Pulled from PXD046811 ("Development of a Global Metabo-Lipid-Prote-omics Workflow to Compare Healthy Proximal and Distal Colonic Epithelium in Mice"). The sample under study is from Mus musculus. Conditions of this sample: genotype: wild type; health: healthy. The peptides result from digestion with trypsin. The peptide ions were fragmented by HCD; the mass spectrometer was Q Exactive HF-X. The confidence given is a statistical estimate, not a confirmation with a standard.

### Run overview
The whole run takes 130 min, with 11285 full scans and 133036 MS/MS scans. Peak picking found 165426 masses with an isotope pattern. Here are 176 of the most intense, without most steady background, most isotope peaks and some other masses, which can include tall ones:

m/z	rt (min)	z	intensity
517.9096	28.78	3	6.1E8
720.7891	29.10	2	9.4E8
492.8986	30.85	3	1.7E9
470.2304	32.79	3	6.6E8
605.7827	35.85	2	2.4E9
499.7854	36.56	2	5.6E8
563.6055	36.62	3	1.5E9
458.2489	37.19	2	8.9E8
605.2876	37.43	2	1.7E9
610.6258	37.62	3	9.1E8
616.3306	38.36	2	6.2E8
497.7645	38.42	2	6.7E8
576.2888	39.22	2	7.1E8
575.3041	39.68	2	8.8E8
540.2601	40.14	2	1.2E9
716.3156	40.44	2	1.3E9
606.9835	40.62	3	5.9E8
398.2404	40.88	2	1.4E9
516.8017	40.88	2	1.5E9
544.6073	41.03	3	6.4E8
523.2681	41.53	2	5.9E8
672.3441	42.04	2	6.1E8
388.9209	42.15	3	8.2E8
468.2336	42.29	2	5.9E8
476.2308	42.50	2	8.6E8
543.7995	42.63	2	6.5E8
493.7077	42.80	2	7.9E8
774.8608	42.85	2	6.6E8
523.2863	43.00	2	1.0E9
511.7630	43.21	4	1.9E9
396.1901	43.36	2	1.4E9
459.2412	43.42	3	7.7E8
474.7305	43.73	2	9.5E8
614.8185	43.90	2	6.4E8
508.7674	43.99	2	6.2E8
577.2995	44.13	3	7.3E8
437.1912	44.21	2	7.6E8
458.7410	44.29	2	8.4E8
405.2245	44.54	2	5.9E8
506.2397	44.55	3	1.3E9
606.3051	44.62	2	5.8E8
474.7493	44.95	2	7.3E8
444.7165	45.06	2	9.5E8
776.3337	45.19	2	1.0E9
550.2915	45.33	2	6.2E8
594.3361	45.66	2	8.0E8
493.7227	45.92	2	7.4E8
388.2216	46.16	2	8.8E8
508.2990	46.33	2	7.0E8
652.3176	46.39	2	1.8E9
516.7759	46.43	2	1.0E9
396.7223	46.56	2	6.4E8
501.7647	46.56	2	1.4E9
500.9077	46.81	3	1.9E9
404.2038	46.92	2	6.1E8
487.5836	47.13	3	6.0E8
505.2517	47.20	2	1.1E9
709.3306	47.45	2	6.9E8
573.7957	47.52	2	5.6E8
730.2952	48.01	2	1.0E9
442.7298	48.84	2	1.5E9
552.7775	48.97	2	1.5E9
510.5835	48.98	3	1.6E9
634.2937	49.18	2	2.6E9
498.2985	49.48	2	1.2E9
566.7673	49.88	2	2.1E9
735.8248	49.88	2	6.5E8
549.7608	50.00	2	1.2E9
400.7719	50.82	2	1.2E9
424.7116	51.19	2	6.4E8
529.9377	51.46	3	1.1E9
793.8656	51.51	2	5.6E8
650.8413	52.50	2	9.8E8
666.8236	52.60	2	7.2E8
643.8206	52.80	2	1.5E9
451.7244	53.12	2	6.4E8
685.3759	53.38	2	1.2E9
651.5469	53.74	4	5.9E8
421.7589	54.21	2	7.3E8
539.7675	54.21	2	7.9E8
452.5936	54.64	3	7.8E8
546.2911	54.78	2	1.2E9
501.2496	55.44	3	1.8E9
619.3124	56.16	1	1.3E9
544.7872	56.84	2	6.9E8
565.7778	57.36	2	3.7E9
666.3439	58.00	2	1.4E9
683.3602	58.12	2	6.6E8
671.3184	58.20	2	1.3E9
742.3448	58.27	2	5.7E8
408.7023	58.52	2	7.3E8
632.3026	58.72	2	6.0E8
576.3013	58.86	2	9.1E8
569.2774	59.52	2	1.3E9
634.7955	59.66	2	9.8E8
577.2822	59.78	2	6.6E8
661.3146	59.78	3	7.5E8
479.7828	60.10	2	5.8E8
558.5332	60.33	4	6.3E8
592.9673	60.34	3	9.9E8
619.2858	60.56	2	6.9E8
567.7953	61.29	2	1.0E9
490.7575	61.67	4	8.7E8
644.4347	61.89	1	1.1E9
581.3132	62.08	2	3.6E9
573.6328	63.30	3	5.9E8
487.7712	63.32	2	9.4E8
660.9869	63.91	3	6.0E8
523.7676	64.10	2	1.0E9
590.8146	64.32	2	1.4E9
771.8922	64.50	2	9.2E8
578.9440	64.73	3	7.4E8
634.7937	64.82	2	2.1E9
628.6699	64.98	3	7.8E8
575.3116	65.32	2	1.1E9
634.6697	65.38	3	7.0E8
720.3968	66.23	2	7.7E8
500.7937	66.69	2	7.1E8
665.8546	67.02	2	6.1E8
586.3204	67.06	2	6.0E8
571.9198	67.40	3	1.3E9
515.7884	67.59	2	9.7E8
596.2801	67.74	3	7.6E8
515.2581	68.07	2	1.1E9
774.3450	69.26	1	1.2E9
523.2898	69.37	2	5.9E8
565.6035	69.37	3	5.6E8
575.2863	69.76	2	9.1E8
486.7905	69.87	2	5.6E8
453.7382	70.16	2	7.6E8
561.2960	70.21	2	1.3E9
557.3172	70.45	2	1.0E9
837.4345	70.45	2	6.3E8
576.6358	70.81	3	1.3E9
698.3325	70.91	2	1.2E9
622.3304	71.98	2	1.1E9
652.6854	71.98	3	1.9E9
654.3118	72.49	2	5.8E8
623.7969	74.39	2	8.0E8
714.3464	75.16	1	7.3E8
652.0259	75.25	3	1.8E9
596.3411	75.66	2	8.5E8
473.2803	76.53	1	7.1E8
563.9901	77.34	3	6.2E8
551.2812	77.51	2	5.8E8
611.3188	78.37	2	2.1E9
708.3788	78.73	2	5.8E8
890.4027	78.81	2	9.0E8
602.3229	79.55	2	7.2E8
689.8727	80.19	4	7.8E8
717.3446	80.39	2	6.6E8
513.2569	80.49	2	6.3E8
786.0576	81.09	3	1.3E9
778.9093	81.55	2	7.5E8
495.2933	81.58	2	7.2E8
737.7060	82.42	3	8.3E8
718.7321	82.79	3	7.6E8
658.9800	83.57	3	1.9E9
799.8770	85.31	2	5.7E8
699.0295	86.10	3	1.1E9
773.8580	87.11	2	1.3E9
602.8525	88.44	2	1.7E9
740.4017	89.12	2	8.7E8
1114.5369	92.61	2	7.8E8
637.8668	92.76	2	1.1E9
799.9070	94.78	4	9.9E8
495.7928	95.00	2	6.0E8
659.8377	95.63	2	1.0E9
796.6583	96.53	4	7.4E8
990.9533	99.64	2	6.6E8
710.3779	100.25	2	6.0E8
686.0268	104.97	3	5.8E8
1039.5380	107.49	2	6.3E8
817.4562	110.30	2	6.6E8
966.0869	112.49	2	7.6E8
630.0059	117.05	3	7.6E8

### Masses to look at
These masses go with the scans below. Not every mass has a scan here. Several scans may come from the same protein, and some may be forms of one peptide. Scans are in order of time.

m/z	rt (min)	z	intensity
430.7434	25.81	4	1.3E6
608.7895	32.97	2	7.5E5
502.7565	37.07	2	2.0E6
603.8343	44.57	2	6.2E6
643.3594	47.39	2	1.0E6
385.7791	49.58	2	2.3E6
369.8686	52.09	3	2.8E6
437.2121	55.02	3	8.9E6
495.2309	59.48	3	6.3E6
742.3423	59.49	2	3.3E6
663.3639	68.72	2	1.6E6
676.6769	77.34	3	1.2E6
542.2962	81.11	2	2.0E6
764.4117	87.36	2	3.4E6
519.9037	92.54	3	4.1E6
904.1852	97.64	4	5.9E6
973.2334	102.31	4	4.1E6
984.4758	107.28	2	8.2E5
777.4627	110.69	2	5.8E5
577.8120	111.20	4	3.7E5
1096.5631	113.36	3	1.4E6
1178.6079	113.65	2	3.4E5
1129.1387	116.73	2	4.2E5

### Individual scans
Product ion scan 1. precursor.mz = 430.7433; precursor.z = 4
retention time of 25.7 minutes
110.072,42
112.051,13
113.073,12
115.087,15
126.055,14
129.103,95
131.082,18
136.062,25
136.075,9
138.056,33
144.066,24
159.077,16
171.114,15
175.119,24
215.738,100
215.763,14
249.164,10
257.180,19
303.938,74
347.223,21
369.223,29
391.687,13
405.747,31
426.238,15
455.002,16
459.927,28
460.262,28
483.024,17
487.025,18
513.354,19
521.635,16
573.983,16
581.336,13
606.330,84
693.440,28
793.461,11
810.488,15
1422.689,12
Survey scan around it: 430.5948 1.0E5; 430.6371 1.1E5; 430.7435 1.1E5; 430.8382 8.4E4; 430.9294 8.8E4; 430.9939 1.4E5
Matched peaks: 175.119: y1, 513.354: y4, 257.180: y4^2, 810.488: y7, 405.747: y7^2, 459.927: y12^3, 159.077: b2, 793.461: y7-NH3, 131.082: a2, 426.238: prec-H2O^4, 110.072: Imm-H, 460.262: y12^3+i
Best hit: GTALHSSQKPAEPIKR
ID confidence: fairly confident, 90%
Source protein: Serine/threonine-protein kinase 25 (Stk25, Q9Z2W1)

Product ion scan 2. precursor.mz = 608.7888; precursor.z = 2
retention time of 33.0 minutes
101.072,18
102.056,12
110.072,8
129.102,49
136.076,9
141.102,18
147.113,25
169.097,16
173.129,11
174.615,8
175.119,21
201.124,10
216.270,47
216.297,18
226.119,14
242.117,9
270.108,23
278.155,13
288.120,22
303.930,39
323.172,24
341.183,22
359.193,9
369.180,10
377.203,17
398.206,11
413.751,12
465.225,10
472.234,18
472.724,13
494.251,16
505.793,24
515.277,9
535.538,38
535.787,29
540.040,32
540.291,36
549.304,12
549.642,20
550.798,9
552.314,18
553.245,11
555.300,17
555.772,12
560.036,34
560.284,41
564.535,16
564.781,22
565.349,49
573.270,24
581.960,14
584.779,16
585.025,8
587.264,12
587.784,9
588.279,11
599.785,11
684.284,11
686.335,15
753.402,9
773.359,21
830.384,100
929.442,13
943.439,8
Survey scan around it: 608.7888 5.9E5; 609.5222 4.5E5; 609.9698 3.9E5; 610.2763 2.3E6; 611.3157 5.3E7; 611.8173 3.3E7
Matched peaks: 147.113: y1, 278.155: y2, 472.234: y4, 587.264: y5, 686.335: y6, 773.359: y7, 830.384: y8, 929.442: y9, 465.225: y9^2, 288.120: b3, 129.102: y1-H2O, 270.108: b3-H2O, 369.180: b4-H2O, 102.056: a1, 599.785: prec-H2O^2, 110.072: Imm-H
Best hit: EGTVGSVDGHMK
ID confidence: confident, 99%
Source protein: DNA-directed RNA polymerase III subunit RPC6 (Polr3f, Q921X6)

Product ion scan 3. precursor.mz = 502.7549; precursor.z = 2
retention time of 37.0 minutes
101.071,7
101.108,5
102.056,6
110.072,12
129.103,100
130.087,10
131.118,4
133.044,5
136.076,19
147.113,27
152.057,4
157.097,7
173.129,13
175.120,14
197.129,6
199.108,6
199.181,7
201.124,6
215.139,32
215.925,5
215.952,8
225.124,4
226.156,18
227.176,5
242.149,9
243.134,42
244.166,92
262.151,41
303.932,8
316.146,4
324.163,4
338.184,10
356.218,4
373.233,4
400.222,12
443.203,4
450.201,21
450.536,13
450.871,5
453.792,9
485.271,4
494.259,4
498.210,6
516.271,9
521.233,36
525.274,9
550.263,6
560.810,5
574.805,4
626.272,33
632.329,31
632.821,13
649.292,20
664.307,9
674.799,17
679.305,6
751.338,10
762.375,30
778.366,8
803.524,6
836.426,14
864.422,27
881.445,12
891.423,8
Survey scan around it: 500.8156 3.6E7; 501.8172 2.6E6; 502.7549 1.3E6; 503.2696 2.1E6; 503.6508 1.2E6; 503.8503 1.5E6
Matched peaks: 175.120: y1, 262.151: y2, 521.233: y5, 649.292: y6, 762.375: y7, 891.423: y8, 243.134: b2, 356.218: b3, 316.146: y6-H2O^2, 225.124: b2-H2O, 215.139: a2, 101.071: Imm-Q, 102.056: Imm-E
Best hit: LELQGSN[Deamidated]SR
ID confidence: confident, 98%
Source protein: Nucleolin (Ncl, P09405)

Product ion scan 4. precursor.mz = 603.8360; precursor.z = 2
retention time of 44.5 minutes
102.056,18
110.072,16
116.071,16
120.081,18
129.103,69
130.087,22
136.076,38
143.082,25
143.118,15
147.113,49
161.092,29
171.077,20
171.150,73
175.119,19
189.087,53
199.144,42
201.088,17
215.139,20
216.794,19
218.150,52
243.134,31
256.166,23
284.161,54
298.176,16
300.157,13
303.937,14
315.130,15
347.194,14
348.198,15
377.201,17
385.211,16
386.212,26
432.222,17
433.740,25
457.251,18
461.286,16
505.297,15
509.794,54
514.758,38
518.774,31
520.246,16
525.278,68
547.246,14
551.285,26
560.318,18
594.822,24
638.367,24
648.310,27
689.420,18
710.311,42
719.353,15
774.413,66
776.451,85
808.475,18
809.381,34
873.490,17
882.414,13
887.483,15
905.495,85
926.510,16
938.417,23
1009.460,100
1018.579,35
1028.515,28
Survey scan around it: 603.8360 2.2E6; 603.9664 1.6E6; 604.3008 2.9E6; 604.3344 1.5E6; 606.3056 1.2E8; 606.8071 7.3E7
Matched peaks: 147.113: y1, 377.201: y3, 505.297: y4, 689.420: y6, 776.451: y7, 905.495: y8, 1018.579: y9, 509.794: y9^2, 560.318: y10^2, 189.087: b2, 129.103: y1-H2O, 130.087: y1-NH3, 887.483: y8-H2O, 171.077: b2-H2O, 284.161: b3-H2O, 457.251: b9-H2O^2, 161.092: a2, 594.822: prec-H2O^2, 102.056: Imm-E
Best hit: STIESALKTEK
ID confidence: confident, 99%
Source protein: Translational activator of cytochrome c oxidase 1 (Taco1, Q8K0Z7)

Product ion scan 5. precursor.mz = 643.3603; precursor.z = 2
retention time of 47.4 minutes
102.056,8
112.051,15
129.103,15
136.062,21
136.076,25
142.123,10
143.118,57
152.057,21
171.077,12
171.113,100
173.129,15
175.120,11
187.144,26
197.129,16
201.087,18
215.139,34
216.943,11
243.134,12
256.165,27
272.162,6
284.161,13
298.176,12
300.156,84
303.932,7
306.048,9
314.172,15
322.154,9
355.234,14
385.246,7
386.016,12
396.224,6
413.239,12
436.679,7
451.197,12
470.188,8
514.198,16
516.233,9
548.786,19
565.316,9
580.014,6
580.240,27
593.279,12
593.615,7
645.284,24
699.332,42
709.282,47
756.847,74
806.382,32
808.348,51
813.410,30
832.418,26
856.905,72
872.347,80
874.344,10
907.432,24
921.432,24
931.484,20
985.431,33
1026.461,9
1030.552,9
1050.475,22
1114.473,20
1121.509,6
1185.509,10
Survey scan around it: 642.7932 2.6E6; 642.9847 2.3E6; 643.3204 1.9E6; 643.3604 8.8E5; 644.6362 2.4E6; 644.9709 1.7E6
Matched peaks: 832.418: y7, 931.484: y8, 1030.552: y9, 565.316: y10^2, 256.165: b3, 355.234: b4, 129.103: a2, 102.056: Imm-E
Best hit: GVVVVGVEDREK
ID confidence: fairly confident, 90%
Source protein: Translational activator of cytochrome c oxidase 1 (Taco1, Q8K0Z7)
Likely also present: VAELYEEEM[Oxidation]R/2 at m/z 642.79, with 171.113: b2, 175.120: y1, 300.156: b3, 322.154: y2, 413.239: b4, 451.197: y3, 580.240: y4, 709.282: y5, 872.347: y6, 985.431: y7, 1114.473: y8, 1185.509: y9

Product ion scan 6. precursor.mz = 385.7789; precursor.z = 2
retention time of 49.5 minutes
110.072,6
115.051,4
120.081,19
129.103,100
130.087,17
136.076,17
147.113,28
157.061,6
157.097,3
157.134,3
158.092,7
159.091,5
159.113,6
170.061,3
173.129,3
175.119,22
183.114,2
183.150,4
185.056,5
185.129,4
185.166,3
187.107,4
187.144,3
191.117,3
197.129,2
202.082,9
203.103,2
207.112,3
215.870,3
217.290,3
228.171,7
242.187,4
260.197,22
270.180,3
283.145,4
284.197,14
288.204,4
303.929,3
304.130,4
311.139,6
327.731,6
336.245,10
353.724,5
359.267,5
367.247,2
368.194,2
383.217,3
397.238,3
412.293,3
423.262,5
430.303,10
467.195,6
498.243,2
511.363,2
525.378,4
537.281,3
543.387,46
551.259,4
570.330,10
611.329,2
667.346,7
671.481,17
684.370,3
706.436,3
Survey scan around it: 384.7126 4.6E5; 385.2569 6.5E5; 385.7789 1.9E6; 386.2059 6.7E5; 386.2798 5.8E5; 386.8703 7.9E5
Matched peaks: 147.113: y1, 260.197: y2, 359.267: y3, 430.303: y4, 543.387: y5, 671.481: y6, 336.245: y6^2, 228.171: b2, 412.293: b4, 511.363: b5, 129.103: y1-H2O, 130.087: y1-NH3, 242.187: y2-H2O, 327.731: y6-NH3^2, 284.197: internal-LAV
Best hit: VKLAVLK
ID confidence: confident, 99%
Source protein: Ubiquitin-ribosomal protein eS31 fusion protein (Rps27a, P62983)

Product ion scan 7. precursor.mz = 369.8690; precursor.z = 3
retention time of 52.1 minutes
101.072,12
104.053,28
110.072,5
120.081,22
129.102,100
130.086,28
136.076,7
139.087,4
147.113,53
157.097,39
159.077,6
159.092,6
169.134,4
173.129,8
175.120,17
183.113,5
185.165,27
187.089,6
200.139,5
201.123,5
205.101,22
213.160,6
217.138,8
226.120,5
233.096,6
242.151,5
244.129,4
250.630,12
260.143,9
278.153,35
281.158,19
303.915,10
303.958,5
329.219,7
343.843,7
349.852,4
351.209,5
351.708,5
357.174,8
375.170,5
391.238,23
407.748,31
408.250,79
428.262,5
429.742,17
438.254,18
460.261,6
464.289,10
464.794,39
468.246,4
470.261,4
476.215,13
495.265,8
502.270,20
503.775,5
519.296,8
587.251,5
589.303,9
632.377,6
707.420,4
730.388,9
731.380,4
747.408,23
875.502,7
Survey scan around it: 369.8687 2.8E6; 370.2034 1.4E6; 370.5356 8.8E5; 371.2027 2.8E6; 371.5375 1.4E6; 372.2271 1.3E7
Matched peaks: 147.113: y1, 278.153: y2, 391.238: y3, 519.296: y4, 632.377: y5, 747.408: y6, 875.502: y7, 438.254: y7^2, 503.775: y8^2, 233.096: b2, 476.215: b4, 589.303: b5, 129.102: y1-H2O, 130.086: y1-NH3, 260.143: y2-H2O, 502.270: y4-NH3, 730.388: y6-NH3, 429.742: y7-NH3^2, 495.265: y8-NH3^2, 205.101: a2, 375.170: internal-MKD, 470.261: internal-DIQI, 101.072: Imm-Q, 104.053: Imm-M
Best hit: TMKDIQIMK
ID confidence: confident, 99%
Source protein: Serine protease inhibitor Kazal-type 4 (Spink4, O35679)

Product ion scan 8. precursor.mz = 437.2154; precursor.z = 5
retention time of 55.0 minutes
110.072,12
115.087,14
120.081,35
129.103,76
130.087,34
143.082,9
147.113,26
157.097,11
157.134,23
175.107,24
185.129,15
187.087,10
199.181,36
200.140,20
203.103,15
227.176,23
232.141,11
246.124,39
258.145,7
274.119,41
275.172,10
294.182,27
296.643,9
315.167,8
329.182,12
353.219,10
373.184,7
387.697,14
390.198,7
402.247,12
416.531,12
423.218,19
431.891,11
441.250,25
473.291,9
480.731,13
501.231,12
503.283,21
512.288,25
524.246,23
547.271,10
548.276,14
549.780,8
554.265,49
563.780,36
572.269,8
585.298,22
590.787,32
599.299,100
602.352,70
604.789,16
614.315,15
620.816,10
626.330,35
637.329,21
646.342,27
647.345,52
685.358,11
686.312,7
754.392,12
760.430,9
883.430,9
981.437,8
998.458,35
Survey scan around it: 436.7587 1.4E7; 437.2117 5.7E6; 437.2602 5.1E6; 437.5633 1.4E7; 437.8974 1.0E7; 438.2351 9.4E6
Matched peaks: 147.113: y1, 294.182: y2, 143.082: b2, 315.167: b4, 129.103: y1-H2O, 130.087: y1-NH3, 115.087: a2, 110.072: Imm-H, 120.081: Imm-F
Best hit: AATADLEQYDRTRHEEFK picked at isotope +2
ID confidence: fairly confident, 85%
Lower-ranked matches: anything else (doubtful, 15%)
Source protein: Nucleobindin-2 (Nucb2, P81117)

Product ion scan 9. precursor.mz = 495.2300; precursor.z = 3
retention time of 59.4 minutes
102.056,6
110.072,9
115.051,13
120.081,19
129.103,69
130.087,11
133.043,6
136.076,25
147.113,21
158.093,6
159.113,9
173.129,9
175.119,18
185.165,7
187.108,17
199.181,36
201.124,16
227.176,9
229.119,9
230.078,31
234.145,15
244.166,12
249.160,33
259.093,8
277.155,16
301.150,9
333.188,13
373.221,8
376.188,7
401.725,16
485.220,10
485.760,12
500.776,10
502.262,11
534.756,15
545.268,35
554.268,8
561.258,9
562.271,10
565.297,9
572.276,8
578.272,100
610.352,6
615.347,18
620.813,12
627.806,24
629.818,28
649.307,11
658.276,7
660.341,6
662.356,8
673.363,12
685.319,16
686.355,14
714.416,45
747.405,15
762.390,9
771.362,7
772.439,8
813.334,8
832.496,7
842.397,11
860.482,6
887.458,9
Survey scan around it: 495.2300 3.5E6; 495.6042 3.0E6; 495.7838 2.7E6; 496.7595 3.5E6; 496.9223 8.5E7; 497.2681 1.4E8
Matched peaks: 175.119: y1, 485.220: y6^2, 534.756: y7^2, 578.272: y8^2, 627.806: y9^2, 685.319: y10^2, 115.051: b2, 230.078: b3, 158.093: y1-NH3, 662.356: y4-H2O, 102.056: Imm-E, 133.043: Imm-C(cam), 136.076: Imm-Y
Best hit: GGDVSVC[Carbamidomethyl]EWYRR
ID confidence: confident, 99%
Source protein: Cytochrome c oxidase subunit 6B1 (Cox6b1, P56391)
Likely also present: IIEELDVKPDGTR/3 at m/z 495.60, with 227.176: b2, 333.188: y3, 545.268: y5, 673.363: y6, 887.458: y8

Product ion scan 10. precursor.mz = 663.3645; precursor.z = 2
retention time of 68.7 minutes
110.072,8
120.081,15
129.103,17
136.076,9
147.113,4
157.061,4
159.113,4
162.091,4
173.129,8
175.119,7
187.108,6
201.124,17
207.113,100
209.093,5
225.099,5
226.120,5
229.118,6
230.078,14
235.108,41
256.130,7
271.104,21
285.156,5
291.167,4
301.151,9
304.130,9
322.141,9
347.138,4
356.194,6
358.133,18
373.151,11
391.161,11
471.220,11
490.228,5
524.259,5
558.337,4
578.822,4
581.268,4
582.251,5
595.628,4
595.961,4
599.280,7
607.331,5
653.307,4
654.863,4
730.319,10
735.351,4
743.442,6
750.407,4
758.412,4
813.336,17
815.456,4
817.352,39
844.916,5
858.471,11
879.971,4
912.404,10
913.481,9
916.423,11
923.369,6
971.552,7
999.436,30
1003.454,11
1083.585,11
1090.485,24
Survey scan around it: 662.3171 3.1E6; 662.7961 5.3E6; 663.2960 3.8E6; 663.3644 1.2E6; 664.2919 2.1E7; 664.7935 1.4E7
Matched peaks: 175.119: y1, 750.407: y6, 913.481: y7, 1083.585: y9, 226.120: b2-NH3, 654.863: prec-NH3^2, 136.076: Imm-Y
Best hit: NKGIYLLYEGR
ID confidence: fairly confident, 85%
Lower-ranked matches: anything else (doubtful, 15%)
Source protein: Translational activator of cytochrome c oxidase 1 (Taco1, Q8K0Z7)
Likely also present: SFSSVSMQLSHD/2 at m/z 662.80, with 235.108: b2, 271.104: y2, 322.141: b3, 358.133: y3, 471.220: y4, 599.280: y5, 730.319: y6, 817.352: y7, 916.423: y8, 1003.454: y9, 1090.485: y10

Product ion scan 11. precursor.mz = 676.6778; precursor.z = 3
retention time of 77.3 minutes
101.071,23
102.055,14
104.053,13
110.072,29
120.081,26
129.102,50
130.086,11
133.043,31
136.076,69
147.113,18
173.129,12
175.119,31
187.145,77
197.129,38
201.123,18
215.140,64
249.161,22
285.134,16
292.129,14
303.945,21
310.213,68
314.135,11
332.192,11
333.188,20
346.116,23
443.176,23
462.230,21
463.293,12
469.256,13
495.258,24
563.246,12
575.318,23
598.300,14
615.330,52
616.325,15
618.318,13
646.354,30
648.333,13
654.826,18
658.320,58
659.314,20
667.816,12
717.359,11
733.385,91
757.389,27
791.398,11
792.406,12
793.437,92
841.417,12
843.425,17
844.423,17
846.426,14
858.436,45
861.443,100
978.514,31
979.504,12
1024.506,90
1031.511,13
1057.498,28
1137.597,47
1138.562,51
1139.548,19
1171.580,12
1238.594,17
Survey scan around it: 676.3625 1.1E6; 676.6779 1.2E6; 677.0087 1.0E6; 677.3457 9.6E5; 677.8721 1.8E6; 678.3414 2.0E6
Matched peaks: 147.113: y1, 332.192: y3, 495.258: y4, 658.320: y5, 757.389: y6, 858.436: y7, 615.330: b5, 1057.498: b9, 129.102: y1-H2O, 130.086: y1-NH3, 201.123: y2-NH3, 841.417: y7-NH3, 861.443: y15-H2O^2, 598.300: b5-NH3, 310.213: internal-LVP, 314.135: internal-PTD, 443.176: internal-PTDE, 102.055: Imm-E, 133.043: Imm-C(cam), 136.076: Imm-Y
Best hit: KC[Carbamidomethyl]NLVPTDEITVYYNAK
ID confidence: confident, 99%
Source protein: Isoleucine--tRNA ligase, cytoplasmic (Iars1, Q8BU30)

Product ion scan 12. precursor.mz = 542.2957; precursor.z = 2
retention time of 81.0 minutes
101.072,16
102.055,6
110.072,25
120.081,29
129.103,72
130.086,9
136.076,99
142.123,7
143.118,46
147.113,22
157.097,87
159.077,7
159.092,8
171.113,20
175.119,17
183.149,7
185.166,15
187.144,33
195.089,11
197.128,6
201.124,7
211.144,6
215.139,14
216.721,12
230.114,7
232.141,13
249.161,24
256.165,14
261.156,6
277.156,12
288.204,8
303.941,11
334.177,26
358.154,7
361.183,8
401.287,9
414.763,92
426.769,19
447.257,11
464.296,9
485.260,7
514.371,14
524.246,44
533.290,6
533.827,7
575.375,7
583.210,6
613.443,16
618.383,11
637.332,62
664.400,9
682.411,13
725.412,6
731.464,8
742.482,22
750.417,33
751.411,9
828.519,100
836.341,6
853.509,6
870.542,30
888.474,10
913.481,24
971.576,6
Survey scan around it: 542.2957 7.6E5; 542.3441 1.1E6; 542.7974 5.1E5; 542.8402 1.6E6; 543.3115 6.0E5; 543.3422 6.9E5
Relative to scan 10, the neutral mass is about 242.14 Da lighter. Shared peaks include that scan's y1, y6 and y7.
Matched peaks: 175.119: y1, 232.141: y2, 361.183: y3, 524.246: y4, 637.332: y5, 750.417: y6, 913.481: y7, 171.113: b2, 334.177: b3, 447.257: b4, 143.118: a2, 533.290: prec-H2O^2, 102.055: Imm-E, 136.076: Imm-Y
Best hit: GIYLLYEGR
ID confidence: confident, 99%
Source protein: Translational activator of cytochrome c oxidase 1 (Taco1, Q8K0Z7)

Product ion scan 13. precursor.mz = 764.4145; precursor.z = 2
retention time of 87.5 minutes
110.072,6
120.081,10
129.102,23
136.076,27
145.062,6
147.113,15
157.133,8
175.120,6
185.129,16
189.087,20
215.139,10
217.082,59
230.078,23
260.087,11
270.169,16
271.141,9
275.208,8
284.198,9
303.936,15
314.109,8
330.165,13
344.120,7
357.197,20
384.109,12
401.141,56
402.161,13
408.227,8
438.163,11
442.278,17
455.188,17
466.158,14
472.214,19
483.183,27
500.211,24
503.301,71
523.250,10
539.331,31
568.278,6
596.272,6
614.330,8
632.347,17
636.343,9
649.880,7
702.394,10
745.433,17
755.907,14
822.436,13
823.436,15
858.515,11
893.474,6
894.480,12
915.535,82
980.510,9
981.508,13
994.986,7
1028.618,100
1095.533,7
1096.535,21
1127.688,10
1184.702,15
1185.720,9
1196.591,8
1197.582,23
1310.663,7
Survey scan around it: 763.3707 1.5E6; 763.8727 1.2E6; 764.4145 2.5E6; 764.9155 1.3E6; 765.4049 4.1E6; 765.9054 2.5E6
Matched peaks: 147.113: y1, 275.208: y2, 503.301: y4, 632.347: y5, 745.433: y6, 858.515: y7, 915.535: y8, 1028.618: y9, 1127.688: y10, 1184.702: y11, 649.880: y12^2, 230.078: b2, 344.120: b3, 401.141: b4, 500.211: b5, 129.102: y1-H2O, 614.330: y5-H2O, 483.183: b5-NH3, 596.272: b6-NH3, 472.214: a5, 755.907: prec-NH3^2, 271.141: internal-NGV, 284.198: internal-IGL, 357.197: internal-PMK
Best hit: DNNGVIGLLEPMKK
ID confidence: confident, 99%
Source protein: Regulator of chromosome condensation (Rcc1, Q8VE37)
Likely also present: SELTDSASVLDNFK/2 at m/z 763.37, with 217.082: b2, 330.165: b3, 408.227: y3, 523.250: y4, 822.436: y7, 893.474: y8, 980.510: y9, 1095.533: y10

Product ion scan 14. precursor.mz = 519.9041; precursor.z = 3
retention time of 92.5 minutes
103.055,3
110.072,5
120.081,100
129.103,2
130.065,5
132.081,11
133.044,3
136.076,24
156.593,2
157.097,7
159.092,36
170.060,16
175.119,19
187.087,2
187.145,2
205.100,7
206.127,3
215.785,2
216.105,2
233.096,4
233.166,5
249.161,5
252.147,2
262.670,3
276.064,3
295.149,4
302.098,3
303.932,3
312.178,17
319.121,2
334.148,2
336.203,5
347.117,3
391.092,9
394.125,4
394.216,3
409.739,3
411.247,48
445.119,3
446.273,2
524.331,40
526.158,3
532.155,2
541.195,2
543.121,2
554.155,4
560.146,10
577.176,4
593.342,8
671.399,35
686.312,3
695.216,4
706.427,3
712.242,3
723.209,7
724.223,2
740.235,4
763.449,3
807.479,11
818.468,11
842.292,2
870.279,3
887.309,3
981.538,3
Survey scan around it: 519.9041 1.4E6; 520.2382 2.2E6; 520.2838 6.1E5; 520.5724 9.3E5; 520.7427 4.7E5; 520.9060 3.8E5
Matched peaks: 175.119: y1, 312.178: y2, 156.593: y2^2, 411.247: y3, 206.127: y3^2, 524.331: y4, 262.670: y4^2, 671.399: y5, 336.203: y5^2, 818.468: y6, 409.739: y6^2, 981.538: y7, 686.312: y10^2, 347.117: b2, 577.176: b4, 740.235: b5, 887.309: b6, 295.149: y2-NH3, 394.216: y3-NH3, 319.121: a2, 712.242: a5, 276.064: internal-C[Carbamidomethyl]D, 391.092: internal-C[Carbamidomethyl]DD, 394.125: internal-DDY, 541.195: internal-DDYF, 554.155: internal-C[Carbamidomethyl]DDY, 110.072: Imm-H, 120.081: Imm-F, 133.044: Imm-C(cam), 136.076: Imm-Y, 159.092: Imm-W
Best hit: WC[Carbamidomethyl]DDYFFIVHR
ID confidence: confident, 99%
Source protein: Oxygen-dependent coproporphyrinogen-III oxidase, mitochondrial (Cpox, P36552)
Likely also present: TMTLFSALR/2 at m/z 520.28, with 233.096: b2, 446.273: y4, 593.342: y5, 706.427: y6, 807.479: y7

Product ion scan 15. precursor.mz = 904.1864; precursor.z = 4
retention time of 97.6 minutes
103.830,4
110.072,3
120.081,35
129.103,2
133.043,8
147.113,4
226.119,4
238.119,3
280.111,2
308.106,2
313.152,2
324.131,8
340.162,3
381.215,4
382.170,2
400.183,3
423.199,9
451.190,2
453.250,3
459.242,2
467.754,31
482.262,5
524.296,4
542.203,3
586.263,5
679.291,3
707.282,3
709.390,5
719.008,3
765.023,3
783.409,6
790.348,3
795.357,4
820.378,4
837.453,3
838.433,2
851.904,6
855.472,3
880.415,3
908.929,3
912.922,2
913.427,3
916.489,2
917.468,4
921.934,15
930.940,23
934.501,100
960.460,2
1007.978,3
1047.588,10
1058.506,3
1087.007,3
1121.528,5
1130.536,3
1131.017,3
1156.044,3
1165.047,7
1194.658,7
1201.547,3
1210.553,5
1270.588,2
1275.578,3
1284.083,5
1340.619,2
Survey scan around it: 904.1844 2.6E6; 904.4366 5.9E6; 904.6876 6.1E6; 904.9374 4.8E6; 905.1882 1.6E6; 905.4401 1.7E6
Matched peaks: 147.113: y1, 381.215: y3, 482.262: y4, 709.390: y6, 837.453: y7, 934.501: y8, 467.754: y8^2, 1047.588: y9, 524.296: y9^2, 1194.658: y10, 324.131: b3, 423.199: b4, 586.263: b5, 790.348: b7, 960.460: b9, 795.357: b14^2, 851.904: b15^2, 880.415: b16^2, 930.940: b17^2, 1007.978: b19^2, 1058.506: b20^2, 1087.007: b21^2, 1130.536: b22^2, 1210.553: b23^2, 1284.083: b24^2, 1340.619: b25^2, 129.103: y1-H2O, 916.489: y8-H2O, 917.468: y8-NH3, 459.242: y8-NH3^2, 921.934: b17-H2O^2, 1121.528: b22-H2O^2, 1201.547: b23-H2O^2, 226.119: internal-PQ, 280.111: internal-C[Carbamidomethyl]F-CO, 308.106: internal-C[Carbamidomethyl]F, 313.152: internal-GTPG, 340.162: internal-PQN, 400.183: internal-PGTGS, 453.250: internal-IPQN, 110.072: Imm-H, 120.081: Imm-F, 133.043: Imm-C(cam)
Best hit: EGHVYGFGLSNYHQLGTPGTGSC[Carbamidomethyl]FIPQNLTSFK
ID confidence: confident, 98%
Source protein: Regulator of chromosome condensation (Rcc1, Q8VE37)

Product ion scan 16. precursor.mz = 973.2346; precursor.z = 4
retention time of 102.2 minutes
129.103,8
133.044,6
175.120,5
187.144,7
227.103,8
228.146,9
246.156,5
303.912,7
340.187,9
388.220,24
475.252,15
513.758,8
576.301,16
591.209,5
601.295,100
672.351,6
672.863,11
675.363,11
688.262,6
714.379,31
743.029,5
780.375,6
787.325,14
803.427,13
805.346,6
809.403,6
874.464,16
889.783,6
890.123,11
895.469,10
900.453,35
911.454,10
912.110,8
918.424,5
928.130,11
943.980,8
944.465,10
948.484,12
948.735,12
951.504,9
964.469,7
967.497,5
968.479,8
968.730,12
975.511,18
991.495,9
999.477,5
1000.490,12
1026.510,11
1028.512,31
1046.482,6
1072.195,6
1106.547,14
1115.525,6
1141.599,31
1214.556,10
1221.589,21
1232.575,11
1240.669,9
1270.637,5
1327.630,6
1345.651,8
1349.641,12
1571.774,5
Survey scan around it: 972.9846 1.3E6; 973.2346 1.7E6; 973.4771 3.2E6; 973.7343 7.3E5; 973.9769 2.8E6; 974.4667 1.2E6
Matched peaks: no assignments
Best hit: not identified
Some peaks fit a peptide that may have been co-isolated: TIC[Carbamidomethyl]SDEVLQWLPEEAR/2 at m/z 973.47, with 175.120: y1, 246.156: y2, 601.295: y5, 714.379: y6, 900.453: y7, 918.424: b8, 1028.512: y8, 1046.482: b9, 1141.599: y9, 1240.669: y10, 1345.651: b11, 1571.774: y13

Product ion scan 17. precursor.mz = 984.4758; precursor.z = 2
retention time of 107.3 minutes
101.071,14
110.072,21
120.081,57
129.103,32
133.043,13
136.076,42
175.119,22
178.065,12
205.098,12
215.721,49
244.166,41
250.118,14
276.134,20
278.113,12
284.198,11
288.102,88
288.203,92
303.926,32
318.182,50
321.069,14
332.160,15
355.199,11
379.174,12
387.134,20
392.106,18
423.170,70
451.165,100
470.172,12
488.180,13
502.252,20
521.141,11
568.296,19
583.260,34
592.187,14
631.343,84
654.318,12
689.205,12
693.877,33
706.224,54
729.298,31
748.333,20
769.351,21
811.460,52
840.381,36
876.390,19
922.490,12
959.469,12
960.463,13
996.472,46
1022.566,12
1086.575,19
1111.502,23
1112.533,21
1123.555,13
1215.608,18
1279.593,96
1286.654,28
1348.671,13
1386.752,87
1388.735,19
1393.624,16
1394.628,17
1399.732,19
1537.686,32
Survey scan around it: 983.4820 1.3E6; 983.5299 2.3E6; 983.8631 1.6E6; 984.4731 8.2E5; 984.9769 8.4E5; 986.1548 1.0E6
Matched peaks: 175.119: y1, 583.260: y4, 769.351: y5, 840.381: y6, 996.472: y8, 1111.502: y9, 1279.593: y11, 1393.624: y12, 1537.686: y14, 205.098: b2, 318.182: b3, 284.198: internal-GLL, 120.081: Imm-F, 133.043: Imm-C(cam), 1394.628: y12+i
Best hit: FGLLGSNPADGVAWTC[Carbamidomethyl]FR
ID confidence: confident, 99%
Source protein: Iron-sulfur cluster assembly factor IBA57, mitochondrial (Iba57, Q8CAK1)

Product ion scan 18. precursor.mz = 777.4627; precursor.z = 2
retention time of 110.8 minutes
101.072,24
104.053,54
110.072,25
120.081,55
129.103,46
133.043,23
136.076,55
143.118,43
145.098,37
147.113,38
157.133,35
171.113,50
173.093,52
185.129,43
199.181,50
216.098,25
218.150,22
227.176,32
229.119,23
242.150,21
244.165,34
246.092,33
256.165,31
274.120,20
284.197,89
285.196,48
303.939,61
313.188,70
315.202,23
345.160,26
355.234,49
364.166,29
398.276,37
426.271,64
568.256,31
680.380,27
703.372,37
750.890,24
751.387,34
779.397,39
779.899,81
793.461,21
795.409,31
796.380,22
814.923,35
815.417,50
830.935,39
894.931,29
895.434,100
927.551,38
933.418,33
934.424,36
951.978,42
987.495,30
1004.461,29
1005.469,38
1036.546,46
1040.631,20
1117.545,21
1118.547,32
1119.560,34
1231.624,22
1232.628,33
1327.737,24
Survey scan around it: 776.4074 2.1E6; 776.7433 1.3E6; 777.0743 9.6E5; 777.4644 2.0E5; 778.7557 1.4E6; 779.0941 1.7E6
Matched peaks: 147.113: y1, 244.165: y2, 315.202: y3, 927.551: y9, 1040.631: y10, 1327.737: y13, 227.176: b2, 129.103: y1-H2O, 199.181: a2
Best hit: LLTDALELTLGVAPK
ID confidence: fairly confident, 90%
Source protein: Chaperone Ric-8A (Ric8a, Q3TIR3)
Likely also present: GLIAAIC[Carbamidomethyl]AGPTALLAHEVGFGC[Carbamidomethyl]K/3 at m/z 776.07, with 171.113: b2, 284.197: b3, 355.234: b4, 364.166: y3, 426.271: b5, 568.256: y5, 933.418: y8, 1004.461: y9, 1117.545: y10

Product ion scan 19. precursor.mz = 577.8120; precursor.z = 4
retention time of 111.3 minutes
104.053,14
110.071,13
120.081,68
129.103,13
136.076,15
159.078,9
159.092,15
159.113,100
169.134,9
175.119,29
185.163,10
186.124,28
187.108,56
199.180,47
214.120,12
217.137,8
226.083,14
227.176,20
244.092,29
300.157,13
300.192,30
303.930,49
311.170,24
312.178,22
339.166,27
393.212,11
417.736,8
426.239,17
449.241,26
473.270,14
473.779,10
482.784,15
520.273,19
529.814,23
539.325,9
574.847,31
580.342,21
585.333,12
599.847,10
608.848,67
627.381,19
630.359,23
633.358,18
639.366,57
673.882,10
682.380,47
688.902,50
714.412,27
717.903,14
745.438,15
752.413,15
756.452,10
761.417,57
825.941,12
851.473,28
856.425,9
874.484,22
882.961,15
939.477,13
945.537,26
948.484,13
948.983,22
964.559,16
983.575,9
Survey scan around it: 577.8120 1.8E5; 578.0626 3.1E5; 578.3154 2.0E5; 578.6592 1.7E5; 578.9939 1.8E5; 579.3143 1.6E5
Matched peaks: 175.119: y1, 312.178: y2, 449.241: y3, 520.273: y4, 633.358: y5, 761.417: y6, 945.537: y8, 473.270: y8^2, 529.814: y9^2, 580.342: y10^2, 608.848: y11^2, 682.380: y12^2, 717.903: y13^2, 882.961: y17^2, 948.484: y18^2, 187.108: b2, 300.192: b3, 599.847: y11-H2O^2, 752.413: y14-H2O^2, 939.477: y18-H2O^2, 856.425: b9-H2O, 159.113: a2, 159.078: internal-AS, 199.180: internal-LI-CO, 227.176: internal-LI, 244.092: internal-DGA, 104.053: Imm-M, 110.071: Imm-H, 120.081: Imm-F, 948.983: y18^2+i
Best hit: SVLIMDGASAFGTIAIQLAHHR
ID confidence: confident, 99%
Source protein: Quinone oxidoreductase-like protein 1 (Cryzl1, Q921W4)

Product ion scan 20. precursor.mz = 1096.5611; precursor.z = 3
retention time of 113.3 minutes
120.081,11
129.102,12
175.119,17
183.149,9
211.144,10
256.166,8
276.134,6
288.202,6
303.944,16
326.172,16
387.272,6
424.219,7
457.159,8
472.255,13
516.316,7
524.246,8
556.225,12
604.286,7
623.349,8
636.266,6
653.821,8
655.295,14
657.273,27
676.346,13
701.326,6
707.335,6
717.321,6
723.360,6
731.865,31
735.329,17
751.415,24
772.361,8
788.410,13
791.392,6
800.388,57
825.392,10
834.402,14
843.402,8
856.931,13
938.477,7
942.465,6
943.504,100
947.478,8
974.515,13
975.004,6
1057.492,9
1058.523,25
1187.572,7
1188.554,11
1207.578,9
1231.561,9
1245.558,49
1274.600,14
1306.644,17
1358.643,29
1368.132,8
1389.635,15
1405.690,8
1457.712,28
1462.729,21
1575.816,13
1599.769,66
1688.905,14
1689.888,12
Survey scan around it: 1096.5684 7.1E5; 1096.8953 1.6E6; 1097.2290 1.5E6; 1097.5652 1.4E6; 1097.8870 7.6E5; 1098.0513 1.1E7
Matched peaks: 175.119: y1, 288.202: y2, 387.272: y3, 516.316: y4, 676.346: y5, 943.504: y8, 472.255: y8^2, 1058.523: y9, 1187.572: y10, 1274.600: y11, 1389.635: y12, 1599.769: y14, 800.388: y14^2, 856.931: y15^2, 623.349: b5, 751.415: b6, 1207.578: b10, 604.286: b10^2, 1306.644: b11, 653.821: b11^2, 1405.690: b12, 1462.729: b13, 731.865: b13^2, 1575.816: b14, 788.410: b14^2, 1688.905: b15, 791.392: y14-H2O^2, 211.144: b2-NH3, 723.360: b13-NH3^2, 256.166: internal-VVG, 276.134: internal-FQ, 326.172: internal-PLD, 457.159: internal-PDDE, 556.225: internal-PDDEV, 655.295: internal-PDDEVV, 657.273: internal-PLDSED, 120.081: Imm-F
Best hit: KVTFFQPDDEVVGILPLDSEDPGLC[Carbamidomethyl]EVIR
ID confidence: confident, 99%
Source protein: Quinone oxidoreductase-like protein 1 (Cryzl1, Q921W4)
Likely also present: AGYTDQVVIGMDVAASEFYR/2 at m/z 1096.51, with 636.266: b6, 701.326: y5, 735.329: b7, 772.361: y6, 834.402: b8, 843.402: y7, 942.465: y8, 1057.492: y9, 1245.558: y11, 1358.643: y12, 1457.712: y13

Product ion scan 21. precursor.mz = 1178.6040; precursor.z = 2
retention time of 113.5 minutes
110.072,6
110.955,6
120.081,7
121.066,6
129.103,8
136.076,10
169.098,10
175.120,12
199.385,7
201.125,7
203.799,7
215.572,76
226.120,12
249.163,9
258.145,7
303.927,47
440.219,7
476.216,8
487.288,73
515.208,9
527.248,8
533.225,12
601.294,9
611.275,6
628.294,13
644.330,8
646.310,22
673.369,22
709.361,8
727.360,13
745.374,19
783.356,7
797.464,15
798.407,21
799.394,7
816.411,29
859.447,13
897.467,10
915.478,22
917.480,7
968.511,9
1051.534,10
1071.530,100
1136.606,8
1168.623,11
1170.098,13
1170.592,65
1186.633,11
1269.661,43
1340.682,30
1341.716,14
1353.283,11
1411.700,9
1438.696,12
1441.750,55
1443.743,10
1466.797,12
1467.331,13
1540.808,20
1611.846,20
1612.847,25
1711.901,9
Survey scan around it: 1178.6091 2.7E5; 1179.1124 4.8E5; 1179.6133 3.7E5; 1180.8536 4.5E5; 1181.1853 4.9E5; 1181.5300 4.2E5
Matched peaks: 487.288: y5, 673.369: y6, 859.447: y7, 1071.530: y9, 1170.592: y10, 1269.661: y11, 1441.750: y13, 1540.808: y14, 1611.846: y15, 533.225: b5, 646.310: b6, 745.374: b7, 816.411: b8, 915.478: b9, 1186.633: b12, 129.103: y1-H2O, 201.125: y2-NH3, 515.208: b5-H2O, 628.294: b6-H2O, 727.360: b7-H2O, 798.407: b8-H2O, 799.394: b8-NH3, 897.467: b9-H2O, 1168.623: b12-H2O, 1170.098: prec-NH3^2, 1612.847: y15+i
Best hit: TSESQLVAVTAVVPDWWPTAAK
ID confidence: fairly confident, 90%
Source protein: Iron-sulfur cluster assembly factor IBA57, mitochondrial (Iba57, Q8CAK1)

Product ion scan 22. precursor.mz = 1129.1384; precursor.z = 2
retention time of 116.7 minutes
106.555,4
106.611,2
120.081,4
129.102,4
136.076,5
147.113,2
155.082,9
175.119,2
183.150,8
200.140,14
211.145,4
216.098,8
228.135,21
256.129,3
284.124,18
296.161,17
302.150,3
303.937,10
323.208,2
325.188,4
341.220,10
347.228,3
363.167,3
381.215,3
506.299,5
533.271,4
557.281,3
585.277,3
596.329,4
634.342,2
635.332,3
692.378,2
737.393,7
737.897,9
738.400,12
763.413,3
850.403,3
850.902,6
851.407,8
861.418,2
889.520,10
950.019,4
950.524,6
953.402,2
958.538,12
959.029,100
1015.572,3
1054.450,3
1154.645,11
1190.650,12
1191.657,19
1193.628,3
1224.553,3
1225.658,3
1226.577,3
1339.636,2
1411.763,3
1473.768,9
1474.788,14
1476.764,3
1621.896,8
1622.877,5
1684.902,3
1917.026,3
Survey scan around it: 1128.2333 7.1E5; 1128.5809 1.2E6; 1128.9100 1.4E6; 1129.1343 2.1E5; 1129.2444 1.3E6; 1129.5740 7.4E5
Matched peaks: 147.113: y1, 347.228: y3, 634.342: y6, 1154.645: y11, 1411.763: y13, 1621.896: y15, 959.029: y18^2, 1015.572: y19^2, 228.135: b2, 341.220: b3, 129.102: y1-H2O, 950.019: y18-H2O^2, 950.524: y18-NH3^2, 323.208: b3-H2O, 200.140: a2, 183.150: internal-LP-CO, 211.145: internal-LP, 296.161: internal-PPT, 325.188: internal-PNL, 506.299: internal-PPTPI, 692.378: internal-PPTPIW
Best hit: NILPPTPIWAPVPNLSAELSK
ID confidence: confident, 99%
Source protein: SEC24 homolog B, COPII coat complex component (Sec24b, Q80ZX0)

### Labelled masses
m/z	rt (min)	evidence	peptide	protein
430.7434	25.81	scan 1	GTALHSSQKPAEPIKR	Stk25
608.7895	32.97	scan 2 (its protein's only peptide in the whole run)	EGTVGSVDGHMK	Polr3f (rests on one peptide)
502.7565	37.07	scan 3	LELQGSN[Deamidated]SR	Ncl
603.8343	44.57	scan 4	STIESALKTEK	Taco1
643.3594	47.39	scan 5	GVVVVGVEDREK	Taco1
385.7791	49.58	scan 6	VKLAVLK	Rps27a
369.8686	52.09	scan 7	TMKDIQIMK	Spink4
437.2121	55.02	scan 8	AATADLEQYDRTRHEEFK picked at isotope +2	Nucb2
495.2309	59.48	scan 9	GGDVSVC[Carbamidomethyl]EWYRR	Cox6b1
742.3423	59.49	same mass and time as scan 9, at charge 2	GGDVSVC[Carbamidomethyl]EWYRR	Cox6b1
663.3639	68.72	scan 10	NKGIYLLYEGR	Taco1
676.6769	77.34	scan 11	KC[Carbamidomethyl]NLVPTDEITVYYNAK	Iars1
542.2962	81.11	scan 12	GIYLLYEGR	Taco1
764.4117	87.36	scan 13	DNNGVIGLLEPMKK	Rcc1
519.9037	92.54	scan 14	WC[Carbamidomethyl]DDYFFIVHR	Cpox
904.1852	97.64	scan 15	EGHVYGFGLSNYHQLGTPGTGSC[Carbamidomethyl]FIPQNLTSFK	Rcc1
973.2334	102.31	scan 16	unknown	-
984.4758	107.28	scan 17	FGLLGSNPADGVAWTC[Carbamidomethyl]FR	Iba57
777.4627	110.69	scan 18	LLTDALELTLGVAPK	Ric8a
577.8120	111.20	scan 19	SVLIMDGASAFGTIAIQLAHHR	Cryzl1
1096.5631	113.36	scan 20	KVTFFQPDDEVVGILPLDSEDPGLC[Carbamidomethyl]EVIR	Cryzl1
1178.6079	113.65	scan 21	TSESQLVAVTAVVPDWWPTAAK	Iba57
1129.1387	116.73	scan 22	NILPPTPIWAPVPNLSAELSK	Sec24b

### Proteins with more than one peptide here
- Scans 4, 5, 10 and 12: 4 peptides of Translational activator of cytochrome c oxidase 1 (Taco1, Q8K0Z7). These scans cover residues 117-138 and 184-195 of its 294 residues.
- Scans 13 and 15: 2 peptides of Regulator of chromosome condensation (Rcc1, Q8VE37). These scans cover residues 148-161 and 258-290 of its 421 residues.
- Scans 17 and 21: 2 peptides of Iron-sulfur cluster assembly factor IBA57, mitochondrial (Iba57, Q8CAK1). These scans cover residues 35-52 and 337-358 of its 358 residues.
- Scans 19 and 20: 2 peptides of Quinone oxidoreductase-like protein 1 (Cryzl1, Q921W4). These scans cover residues 76-104 and 147-168 of its 348 residues.